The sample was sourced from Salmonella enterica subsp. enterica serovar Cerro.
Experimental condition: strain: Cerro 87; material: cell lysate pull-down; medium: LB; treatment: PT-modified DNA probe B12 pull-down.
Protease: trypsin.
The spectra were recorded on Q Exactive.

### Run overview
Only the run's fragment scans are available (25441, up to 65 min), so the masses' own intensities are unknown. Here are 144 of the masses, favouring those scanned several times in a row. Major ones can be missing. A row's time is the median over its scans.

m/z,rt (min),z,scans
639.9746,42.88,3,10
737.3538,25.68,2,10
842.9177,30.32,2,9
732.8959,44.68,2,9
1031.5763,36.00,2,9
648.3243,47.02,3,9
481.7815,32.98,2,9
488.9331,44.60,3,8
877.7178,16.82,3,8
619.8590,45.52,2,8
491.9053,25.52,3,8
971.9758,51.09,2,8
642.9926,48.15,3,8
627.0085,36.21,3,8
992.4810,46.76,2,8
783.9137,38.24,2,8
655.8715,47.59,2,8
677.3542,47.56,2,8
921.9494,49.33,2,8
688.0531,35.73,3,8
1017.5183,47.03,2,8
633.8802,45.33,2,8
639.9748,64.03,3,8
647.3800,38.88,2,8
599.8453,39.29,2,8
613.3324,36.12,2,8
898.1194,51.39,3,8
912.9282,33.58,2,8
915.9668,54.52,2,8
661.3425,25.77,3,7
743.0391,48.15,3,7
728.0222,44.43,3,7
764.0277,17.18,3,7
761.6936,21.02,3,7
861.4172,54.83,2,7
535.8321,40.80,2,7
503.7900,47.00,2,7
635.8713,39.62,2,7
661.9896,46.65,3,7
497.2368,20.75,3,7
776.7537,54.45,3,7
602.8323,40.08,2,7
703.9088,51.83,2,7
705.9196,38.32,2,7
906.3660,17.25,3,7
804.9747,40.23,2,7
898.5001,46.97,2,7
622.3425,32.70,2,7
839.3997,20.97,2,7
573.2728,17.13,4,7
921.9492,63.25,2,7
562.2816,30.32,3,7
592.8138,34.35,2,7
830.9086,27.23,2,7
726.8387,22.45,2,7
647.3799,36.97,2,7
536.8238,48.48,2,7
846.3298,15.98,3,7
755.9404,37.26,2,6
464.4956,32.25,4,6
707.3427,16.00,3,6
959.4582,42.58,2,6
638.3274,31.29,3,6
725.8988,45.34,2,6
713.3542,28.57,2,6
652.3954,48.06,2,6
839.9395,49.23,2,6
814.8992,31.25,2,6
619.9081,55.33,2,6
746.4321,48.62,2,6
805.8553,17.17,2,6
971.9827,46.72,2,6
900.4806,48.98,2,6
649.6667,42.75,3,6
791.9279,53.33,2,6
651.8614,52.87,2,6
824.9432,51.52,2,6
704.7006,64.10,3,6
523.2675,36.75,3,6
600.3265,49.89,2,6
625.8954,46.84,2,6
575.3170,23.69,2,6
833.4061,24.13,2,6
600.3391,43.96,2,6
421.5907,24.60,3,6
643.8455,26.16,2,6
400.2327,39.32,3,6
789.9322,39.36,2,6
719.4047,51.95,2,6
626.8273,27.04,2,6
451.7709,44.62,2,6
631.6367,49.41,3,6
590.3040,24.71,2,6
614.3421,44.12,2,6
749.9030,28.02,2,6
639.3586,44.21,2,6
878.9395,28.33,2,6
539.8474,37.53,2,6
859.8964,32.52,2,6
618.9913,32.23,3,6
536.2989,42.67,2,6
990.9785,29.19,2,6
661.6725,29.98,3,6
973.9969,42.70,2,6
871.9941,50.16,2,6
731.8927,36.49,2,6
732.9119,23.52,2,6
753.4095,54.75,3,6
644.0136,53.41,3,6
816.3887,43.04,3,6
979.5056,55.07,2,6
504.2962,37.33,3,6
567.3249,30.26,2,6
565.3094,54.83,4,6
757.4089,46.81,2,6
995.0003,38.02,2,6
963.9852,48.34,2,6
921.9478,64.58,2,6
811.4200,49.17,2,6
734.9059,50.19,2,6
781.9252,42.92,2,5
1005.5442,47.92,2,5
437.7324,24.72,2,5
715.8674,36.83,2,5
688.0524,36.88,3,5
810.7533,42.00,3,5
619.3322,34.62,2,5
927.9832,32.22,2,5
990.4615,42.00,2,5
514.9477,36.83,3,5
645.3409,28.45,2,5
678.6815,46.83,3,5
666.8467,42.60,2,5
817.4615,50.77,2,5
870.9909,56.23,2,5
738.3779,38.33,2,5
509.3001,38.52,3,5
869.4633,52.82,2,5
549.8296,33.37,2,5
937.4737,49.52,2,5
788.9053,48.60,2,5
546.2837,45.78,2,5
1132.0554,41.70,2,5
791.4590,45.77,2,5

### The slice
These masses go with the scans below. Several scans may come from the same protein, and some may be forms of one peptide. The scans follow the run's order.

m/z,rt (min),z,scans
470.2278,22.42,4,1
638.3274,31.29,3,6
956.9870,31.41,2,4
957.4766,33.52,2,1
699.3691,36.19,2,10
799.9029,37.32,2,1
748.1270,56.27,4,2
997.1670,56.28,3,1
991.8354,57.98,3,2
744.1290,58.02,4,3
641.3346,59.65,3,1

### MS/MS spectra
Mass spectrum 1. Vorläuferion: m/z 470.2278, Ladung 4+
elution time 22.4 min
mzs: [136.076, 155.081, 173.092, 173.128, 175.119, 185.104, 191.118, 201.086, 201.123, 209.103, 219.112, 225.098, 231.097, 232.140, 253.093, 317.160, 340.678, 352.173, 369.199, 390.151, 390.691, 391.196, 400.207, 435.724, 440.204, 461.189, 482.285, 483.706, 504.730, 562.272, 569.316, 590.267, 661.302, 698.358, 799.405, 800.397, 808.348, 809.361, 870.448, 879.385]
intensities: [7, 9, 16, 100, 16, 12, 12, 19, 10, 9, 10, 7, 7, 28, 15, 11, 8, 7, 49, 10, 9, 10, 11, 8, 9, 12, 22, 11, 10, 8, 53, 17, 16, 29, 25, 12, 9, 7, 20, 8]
ID: SLDHHAFAEATESLHGR (99%)
Peak labels: 155.081 [internal AT-H2O]; 173.092 [internal AT]; 173.128 [a2]; 175.119 [y1]; 185.104 [y3++]; 191.118 [internal AF-CO]; 201.086 [internal AE]; 201.123 [b2]; 209.103 [internal HA]; 219.112 [internal AF]; 225.098 [internal DH-CO]; 231.097 [internal TE]; 232.140 [y2]; 253.093 [internal DH]; 340.678 [y6-H2O++]; 352.173 [y3-NH3]; 369.199 [y3]; 390.151 [internal DHH]; 391.196 [y7-H2O++]; 400.207 [y7++]; 435.724 [y8++]; 440.204 [b8++]; 461.189 [internal DHHA]; 482.285 [y4]; 504.730 [b9++]; 562.272 [a5]; 569.316 [y5]; 590.267 [b5]; 661.302 [b6]; 698.358 [y6]; 799.405 [y7]; 870.448 [y8]

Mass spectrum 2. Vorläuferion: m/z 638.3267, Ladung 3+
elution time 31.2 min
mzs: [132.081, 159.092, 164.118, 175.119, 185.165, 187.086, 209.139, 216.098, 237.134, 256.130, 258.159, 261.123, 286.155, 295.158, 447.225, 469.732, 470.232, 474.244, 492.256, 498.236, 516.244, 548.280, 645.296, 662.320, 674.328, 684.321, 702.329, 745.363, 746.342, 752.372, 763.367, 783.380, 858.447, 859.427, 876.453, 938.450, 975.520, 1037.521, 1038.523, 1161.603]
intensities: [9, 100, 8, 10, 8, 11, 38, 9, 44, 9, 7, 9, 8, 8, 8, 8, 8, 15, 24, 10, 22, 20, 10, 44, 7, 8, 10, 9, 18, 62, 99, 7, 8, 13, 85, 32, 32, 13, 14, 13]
ID: HVPGTPYWVITNTNTGR (99%)
Peak labels: 159.092 [immonium W]; 175.119 [y1]; 209.139 [a2]; 216.098 [internal TN]; 237.134 [b2]; 256.130 [internal PGT]; 261.123 [internal PY]; 286.155 [b6-H2O++]; 295.158 [b6++]; 469.732 [b8++]; 470.232 [b8++ 13C]; 474.244 [b5-H2O]; 492.256 [b5]; 516.244 [internal PGTPY]; 548.280 [y5]; 645.296 [y6-NH3]; 662.320 [y6]; 702.329 [internal PGTPYW]; 745.363 [y7-H2O]; 746.342 [y7-NH3]; 752.372 [b7]; 763.367 [y7]; 858.447 [y8-H2O]; 859.427 [y8-NH3]; 876.453 [y8]; 938.450 [b8]; 975.520 [y9]; 1037.521 [b9]; 1038.523 [b9 13C]; 1161.603 [y10]

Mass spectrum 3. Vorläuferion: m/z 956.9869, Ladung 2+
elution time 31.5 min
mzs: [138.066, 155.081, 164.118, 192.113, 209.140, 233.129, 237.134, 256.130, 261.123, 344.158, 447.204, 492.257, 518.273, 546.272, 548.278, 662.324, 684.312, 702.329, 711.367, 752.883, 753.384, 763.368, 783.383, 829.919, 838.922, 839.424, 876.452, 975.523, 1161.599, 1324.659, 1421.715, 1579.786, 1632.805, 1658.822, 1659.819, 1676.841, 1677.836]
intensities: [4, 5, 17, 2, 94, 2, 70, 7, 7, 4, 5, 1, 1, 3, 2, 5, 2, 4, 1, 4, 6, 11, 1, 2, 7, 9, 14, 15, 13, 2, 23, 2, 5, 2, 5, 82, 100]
Same neutral mass as scan 2, in a different charge state and at about the same time. Shared peaks include scan 2's b2, b5, y5, y6, y7, y8, y9 and y10.
ID: HVPGTPYWVITNTNTGR (99%)
Peak labels: 155.081 [internal PG]; 209.140 [a2]; 233.129 [internal PY-CO]; 237.134 [b2]; 256.130 [internal PGT]; 261.123 [internal PY]; 447.204 [internal PYW]; 492.257 [b5]; 546.272 [internal PYWV]; 548.278 [y5]; 662.324 [y6]; 702.329 [internal PGTPYW]; 711.367 [y12++]; 752.883 [y13-H2O++]; 753.384 [y13-H2O++ 13C]; 763.368 [y7]; 829.919 [y15-H2O++]; 838.922 [y15++]; 839.424 [y15++ 13C]; 876.452 [y8]; 975.523 [y9]; 1161.599 [y10]; 1324.659 [y11]; 1421.715 [y12]; 1579.786 [y14]; 1658.822 [y15-H2O]; 1659.819 [y15-NH3]; 1676.841 [y15]; 1677.836 [y15 13C]

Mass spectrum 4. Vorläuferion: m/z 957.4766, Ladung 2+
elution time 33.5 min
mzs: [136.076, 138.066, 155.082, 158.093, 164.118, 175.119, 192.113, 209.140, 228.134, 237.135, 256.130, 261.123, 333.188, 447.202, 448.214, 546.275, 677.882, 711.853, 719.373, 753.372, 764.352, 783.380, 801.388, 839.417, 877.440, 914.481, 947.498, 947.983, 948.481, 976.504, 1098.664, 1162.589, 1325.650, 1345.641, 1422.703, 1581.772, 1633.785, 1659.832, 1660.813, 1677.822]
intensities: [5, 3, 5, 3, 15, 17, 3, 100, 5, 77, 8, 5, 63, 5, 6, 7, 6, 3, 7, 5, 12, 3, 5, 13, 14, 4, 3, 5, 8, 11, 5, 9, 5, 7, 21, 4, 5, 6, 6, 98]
Compared with scan 3, this peptide measures about 0.98 Da heavier. The peaks in common include that scan's b2. Moved by the same mass: that scan's y7 to 764.352, y8 to 877.440, y9 to 976.504, y10 to 1162.589, y11 to 1325.650.
ID: HVPGTPYWVITNTN(deam)TGR (99%)
Peak labels: 136.076 [immonium Y]; 155.082 [internal PG]; 158.093 [y1-NH3]; 175.119 [y1]; 209.140 [a2]; 237.135 [b2]; 256.130 [internal PGT]; 261.123 [internal PY]; 333.188 [y3]; 447.202 [internal PYW]; 448.214 [y4]; 546.275 [internal PYWV]; 711.853 [y12++]; 753.372 [y13-H2O++]; 764.352 [y7]; 839.417 [y15++]; 877.440 [y8]; 948.481 [precursor-H2O++]; 976.504 [y9]; 1162.589 [y10]; 1325.650 [y11]; 1422.703 [y12]; 1581.772 [b14]; 1660.813 [y15-NH3]; 1677.822 [y15]

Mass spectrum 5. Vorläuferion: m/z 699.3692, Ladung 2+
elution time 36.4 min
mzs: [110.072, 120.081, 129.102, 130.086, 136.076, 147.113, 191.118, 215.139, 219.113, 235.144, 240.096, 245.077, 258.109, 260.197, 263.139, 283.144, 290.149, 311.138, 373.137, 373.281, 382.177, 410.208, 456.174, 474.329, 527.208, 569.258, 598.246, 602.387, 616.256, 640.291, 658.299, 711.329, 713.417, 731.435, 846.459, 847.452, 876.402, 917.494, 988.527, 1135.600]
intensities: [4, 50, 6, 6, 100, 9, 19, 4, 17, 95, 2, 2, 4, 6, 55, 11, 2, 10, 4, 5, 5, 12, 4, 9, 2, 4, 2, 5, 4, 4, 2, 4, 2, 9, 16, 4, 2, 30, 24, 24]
ID: VYFAADEQTLLK (99%)
Peak labels: 120.081 [immonium F]; 129.102 [y1-H2O]; 130.086 [y1-NH3]; 136.076 [immonium Y]; 147.113 [y1]; 191.118 [internal FA-CO]; 215.139 [internal TL]; 219.113 [internal FA]; 235.144 [a2]; 240.096 [internal EQ-H2O]; 245.077 [internal DE]; 258.109 [internal EQ]; 260.197 [y2]; 263.139 [b2]; 283.144 [internal YF-CO]; 290.149 [internal FAA]; 311.138 [internal YF]; 373.137 [internal DEQ]; 373.281 [y3]; 382.177 [internal YFA]; 410.208 [b3]; 474.329 [y4]; 602.387 [y5]; 713.417 [y6-H2O]; 731.435 [y6]; 846.459 [y7]; 917.494 [y8]; 988.527 [y9]; 1135.600 [y10]

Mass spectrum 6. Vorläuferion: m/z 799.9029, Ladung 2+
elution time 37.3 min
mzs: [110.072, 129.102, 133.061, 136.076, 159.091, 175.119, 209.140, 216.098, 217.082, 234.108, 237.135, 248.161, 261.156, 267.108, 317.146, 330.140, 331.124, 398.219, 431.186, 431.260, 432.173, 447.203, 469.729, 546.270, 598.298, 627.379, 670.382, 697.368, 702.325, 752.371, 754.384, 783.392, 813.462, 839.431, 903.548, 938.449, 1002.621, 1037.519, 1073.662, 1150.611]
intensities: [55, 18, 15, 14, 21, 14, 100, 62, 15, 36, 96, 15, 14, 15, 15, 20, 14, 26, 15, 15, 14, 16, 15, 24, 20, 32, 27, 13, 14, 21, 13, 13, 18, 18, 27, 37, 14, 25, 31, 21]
Compared with scan 2, this peptide measures about 314.17 Da lighter. Shared peaks include scan 2's b2, b7, b8, b8++ and b9. Moved by the same mass: that scan's y5 to 234.108 (y2 here).
ID: HVPGTPYWVITNTN (99%)
Peak labels: 110.072 [immonium H]; 133.061 [y1]; 136.076 [immonium Y]; 159.091 [immonium W]; 209.140 [a2]; 216.098 [y2-H2O]; 217.082 [y2-NH3]; 234.108 [y2]; 237.135 [b2]; 317.146 [internal TNT]; 330.140 [y3-H2O]; 331.124 [y3-NH3]; 431.186 [y4-H2O]; 432.173 [y4-NH3]; 447.203 [internal PYW]; 469.729 [b8++]; 546.270 [internal PYWV]; 702.325 [internal PGTPYW]; 752.371 [b7]; 938.449 [b8]; 1037.519 [b9]; 1150.611 [b10]

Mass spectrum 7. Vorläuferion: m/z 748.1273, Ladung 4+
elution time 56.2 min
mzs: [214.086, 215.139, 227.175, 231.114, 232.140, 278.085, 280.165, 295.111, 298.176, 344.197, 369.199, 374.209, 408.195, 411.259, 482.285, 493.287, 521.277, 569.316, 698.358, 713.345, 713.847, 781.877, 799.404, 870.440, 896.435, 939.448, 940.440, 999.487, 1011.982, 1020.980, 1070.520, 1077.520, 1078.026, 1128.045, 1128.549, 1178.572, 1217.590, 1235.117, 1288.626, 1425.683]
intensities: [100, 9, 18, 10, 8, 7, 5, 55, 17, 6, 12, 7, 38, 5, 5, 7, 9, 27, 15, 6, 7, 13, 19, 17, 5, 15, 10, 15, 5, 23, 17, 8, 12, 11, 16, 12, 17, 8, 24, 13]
Relative to scan 1, this peptide measures about 1111.60 Da heavier. The peaks in common include scan 1's y2, y3, y4, y5, y6, y7 and y8.
ID: FM(ox)LILTTLYSLDHHAFAEATESLHGR (99%)
Peak labels: 215.139 [internal LT]; 227.175 [internal LI]; 231.114 [b2-CH4SO]; 232.140 [y2]; 295.111 [b2]; 344.197 [b3-CH4SO]; 369.199 [y3]; 374.209 [internal M(ox)LI]; 408.195 [b3]; 482.285 [y4]; 493.287 [a4]; 521.277 [b4]; 569.316 [y5]; 698.358 [y6]; 713.345 [y13++]; 713.847 [y13++ 13C]; 781.877 [y14++]; 799.404 [y7]; 870.440 [y8]; 939.448 [y17++]; 999.487 [y9]; 1011.982 [y18-H2O++]; 1020.980 [y18++]; 1070.520 [y10]; 1077.520 [y19++]; 1078.026 [y19++ 13C]; 1128.045 [y20++]; 1128.549 [y20++ 13C]; 1178.572 [y21++]; 1217.590 [y11]; 1235.117 [y22++]; 1288.626 [y12]; 1425.683 [y13]

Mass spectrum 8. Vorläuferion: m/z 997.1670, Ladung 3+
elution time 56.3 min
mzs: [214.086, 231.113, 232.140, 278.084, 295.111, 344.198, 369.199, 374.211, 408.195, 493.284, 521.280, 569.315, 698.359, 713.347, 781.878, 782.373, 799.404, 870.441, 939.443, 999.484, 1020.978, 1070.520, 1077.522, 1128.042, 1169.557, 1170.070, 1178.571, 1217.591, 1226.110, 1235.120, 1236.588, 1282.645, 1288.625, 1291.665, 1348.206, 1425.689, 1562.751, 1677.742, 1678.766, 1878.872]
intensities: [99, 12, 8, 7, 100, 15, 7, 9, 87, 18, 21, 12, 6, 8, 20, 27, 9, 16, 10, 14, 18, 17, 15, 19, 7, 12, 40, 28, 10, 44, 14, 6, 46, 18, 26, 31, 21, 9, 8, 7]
The same neutral mass as scan 7, at another charge and at about the same time. Shared peaks include that scan's y13++, y14++, y17++, y18++, y19++, y20++, y21++ and y22++.
ID: FM(ox)LILTTLYSLDHHAFAEATESLHGR (99%)
Peak labels: 231.113 [b2-CH4SO]; 232.140 [y2]; 295.111 [b2]; 344.198 [b3-CH4SO]; 369.199 [y3]; 374.211 [internal M(ox)LI]; 408.195 [b3]; 493.284 [a4]; 521.280 [b4]; 569.315 [y5]; 698.359 [y6]; 713.347 [y13++]; 781.878 [y14++]; 782.373 [y7-NH3]; 799.404 [y7]; 870.441 [y8]; 939.443 [y17++]; 999.484 [y9]; 1020.978 [y18++]; 1070.520 [y10]; 1077.522 [y19++]; 1128.042 [y20++]; 1169.557 [y21-H2O++]; 1178.571 [y21++]; 1217.591 [y11]; 1226.110 [y22-H2O++]; 1235.120 [y22++]; 1282.645 [y23-H2O++]; 1288.625 [y12]; 1291.665 [y23++]; 1348.206 [y24++]; 1425.689 [y13]; 1562.751 [y14]

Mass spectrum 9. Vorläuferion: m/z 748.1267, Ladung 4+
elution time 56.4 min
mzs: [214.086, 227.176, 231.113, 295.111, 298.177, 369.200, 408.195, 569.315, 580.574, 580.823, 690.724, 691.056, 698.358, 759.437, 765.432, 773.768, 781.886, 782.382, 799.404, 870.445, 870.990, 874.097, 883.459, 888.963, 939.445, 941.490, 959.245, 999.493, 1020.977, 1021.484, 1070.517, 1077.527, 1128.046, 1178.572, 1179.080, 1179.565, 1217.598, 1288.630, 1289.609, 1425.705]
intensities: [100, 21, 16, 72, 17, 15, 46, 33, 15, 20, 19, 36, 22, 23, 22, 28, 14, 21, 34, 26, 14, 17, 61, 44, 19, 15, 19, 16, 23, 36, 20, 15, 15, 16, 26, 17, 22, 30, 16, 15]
The same neutral mass as scan 8, at another charge and at about the same time. Recurring here: scan 8's y12, y13, y14++, y17++, y18++, y19++, y20++ and y21++.
ID: FM(ox)LILTTLYSLDHHAFAEATESLHGR (99%)
Peak labels: 227.176 [internal LI]; 231.113 [b2-CH4SO]; 295.111 [b2]; 369.200 [y3]; 408.195 [b3]; 569.315 [y5]; 698.358 [y6]; 781.886 [y14++]; 782.382 [y7-NH3]; 799.404 [y7]; 870.445 [y8]; 939.445 [y17++]; 999.493 [y9]; 1020.977 [y18++]; 1021.484 [y18++ 13C]; 1070.517 [y10]; 1077.527 [y19++]; 1128.046 [y20++]; 1178.572 [y21++]; 1179.080 [y21++ 13C]; 1217.598 [y11]; 1288.630 [y12]; 1425.705 [y13]

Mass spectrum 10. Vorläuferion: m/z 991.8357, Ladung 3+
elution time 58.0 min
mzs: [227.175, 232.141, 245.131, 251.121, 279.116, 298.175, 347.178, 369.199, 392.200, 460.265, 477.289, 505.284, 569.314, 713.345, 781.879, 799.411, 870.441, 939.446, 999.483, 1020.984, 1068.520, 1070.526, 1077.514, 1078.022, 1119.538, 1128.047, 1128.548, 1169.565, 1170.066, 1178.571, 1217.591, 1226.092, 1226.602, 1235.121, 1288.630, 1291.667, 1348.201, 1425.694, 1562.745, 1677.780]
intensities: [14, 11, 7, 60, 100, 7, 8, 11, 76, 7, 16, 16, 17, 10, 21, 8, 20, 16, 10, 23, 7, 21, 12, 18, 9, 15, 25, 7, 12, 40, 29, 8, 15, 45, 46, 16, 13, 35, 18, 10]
Against scan 9, this peptide measures about 15.99 Da lighter. Recurring here: that scan's y12, y13, y14++, y17++, y18++, y19++, y20++ and y21++. Shifted by that mass: scan 9's b2 to 279.116, b3 to 392.200.
ID: FMLILTTLYSLDHHAFAEATESLHGR (99%)
Peak labels: 227.175 [internal LI]; 232.141 [y2]; 245.131 [internal ML]; 251.121 [a2]; 279.116 [b2]; 369.199 [y3]; 392.200 [b3]; 477.289 [a4]; 505.284 [b4]; 569.314 [y5]; 713.345 [y13++]; 781.879 [y14++]; 799.411 [y7]; 870.441 [y8]; 939.446 [y17++]; 999.483 [y9]; 1020.984 [y18++]; 1068.520 [y19-H2O++]; 1070.526 [y10]; 1077.514 [y19++]; 1078.022 [y19++ 13C]; 1119.538 [y20-NH3++]; 1128.047 [y20++]; 1128.548 [y20++ 13C]; 1169.565 [y21-H2O++]; 1170.066 [y21-NH3++]; 1178.571 [y21++]; 1217.591 [y11]; 1226.092 [y22-H2O++]; 1226.602 [y22-NH3++]; 1235.121 [y22++]; 1288.630 [y12]; 1291.667 [y23++]; 1348.201 [y24++]; 1425.694 [y13]; 1562.745 [y14]; 1677.780 [y15]

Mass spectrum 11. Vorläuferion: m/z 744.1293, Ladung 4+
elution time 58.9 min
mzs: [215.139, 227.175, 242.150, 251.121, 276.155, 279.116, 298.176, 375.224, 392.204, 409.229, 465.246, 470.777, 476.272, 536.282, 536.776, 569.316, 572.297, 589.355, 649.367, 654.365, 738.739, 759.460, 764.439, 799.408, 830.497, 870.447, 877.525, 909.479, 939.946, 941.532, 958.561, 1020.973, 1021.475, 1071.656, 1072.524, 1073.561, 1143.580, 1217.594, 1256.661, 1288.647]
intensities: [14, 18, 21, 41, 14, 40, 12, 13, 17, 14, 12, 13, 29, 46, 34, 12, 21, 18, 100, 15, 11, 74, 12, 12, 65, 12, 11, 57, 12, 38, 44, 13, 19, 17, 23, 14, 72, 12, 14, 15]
Same neutral mass as scan 10, in a different charge state. The peaks in common include that scan's b2, b3, y5, y7, y8, y11, y12 and y18++.
ID: FMLILTTLYSLDHHAFAEATESLHGR (90%)
Peak labels: 251.121 [a2]; 276.155 [y5-H2O++]; 279.116 [b2]; 392.204 [b3]; 569.316 [y5]; 799.408 [y7]; 870.447 [y8]; 1020.973 [y18++]; 1021.475 [y18++ 13C]; 1217.594 [y11]; 1288.647 [y12]

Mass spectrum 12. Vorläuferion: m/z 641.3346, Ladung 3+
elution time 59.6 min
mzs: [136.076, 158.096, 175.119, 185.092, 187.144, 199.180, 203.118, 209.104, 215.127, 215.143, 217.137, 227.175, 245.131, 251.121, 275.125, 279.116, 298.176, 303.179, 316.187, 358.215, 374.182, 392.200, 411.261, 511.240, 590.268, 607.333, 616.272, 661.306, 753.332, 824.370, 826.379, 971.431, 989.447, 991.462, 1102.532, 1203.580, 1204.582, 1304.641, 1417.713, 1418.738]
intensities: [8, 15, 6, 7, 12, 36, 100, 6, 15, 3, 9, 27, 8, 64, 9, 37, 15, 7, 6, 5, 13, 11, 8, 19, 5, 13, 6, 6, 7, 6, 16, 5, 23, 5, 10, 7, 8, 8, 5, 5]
Against scan 10, this peptide measures about 1051.50 Da lighter. Recurring here: scan 10's b2 and b3. Moved by the same mass: that scan's y13 to 374.182 (y3 here), y14 to 511.240 (y4 here).
ID: FMLILTTLYSLDHHAF (99%)
Peak labels: 136.076 [immonium Y]; 251.121 [a2]; 279.116 [b2]; 298.176 [internal LTT-H2O]; 316.187 [internal LTT]; 358.215 [internal MLI]; 374.182 [y3]; 392.200 [b3]; 511.240 [y4]; 826.379 [y7]; 971.431 [y8-H2O]; 989.447 [y8]; 1102.532 [y9]; 1203.580 [y10]; 1204.582 [y10 13C]; 1417.713 [y12]

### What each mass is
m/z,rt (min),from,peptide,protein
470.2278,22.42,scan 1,SLDHHAFAEATESLHGR,seqA
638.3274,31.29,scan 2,HVPGTPYWVITNTNTGR,seqA
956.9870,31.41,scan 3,HVPGTPYWVITNTNTGR,seqA
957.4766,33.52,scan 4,HVPGTPYWVITNTN(deam)TGR,seqA
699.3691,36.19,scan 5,VYFAADEQTLLK,seqA
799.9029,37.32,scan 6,HVPGTPYWVITNTN,seqA
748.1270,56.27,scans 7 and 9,FM(ox)LILTTLYSLDHHAFAEATESLHGR,seqA
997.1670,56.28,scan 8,FM(ox)LILTTLYSLDHHAFAEATESLHGR,seqA
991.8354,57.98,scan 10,FMLILTTLYSLDHHAFAEATESLHGR,seqA
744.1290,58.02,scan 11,FMLILTTLYSLDHHAFAEATESLHGR,seqA
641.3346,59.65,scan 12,FMLILTTLYSLDHHAF,seqA

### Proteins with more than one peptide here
- Scans 1, 2, 3, 4, 5, 6, 7, 8, 9, 10, 11 and 12: 6 peptides of Negative modulator of initiation of replication (seqA, Q7CQY1). These scans cover residues 90-115, 118-129 and 138-154 of its 180 residues.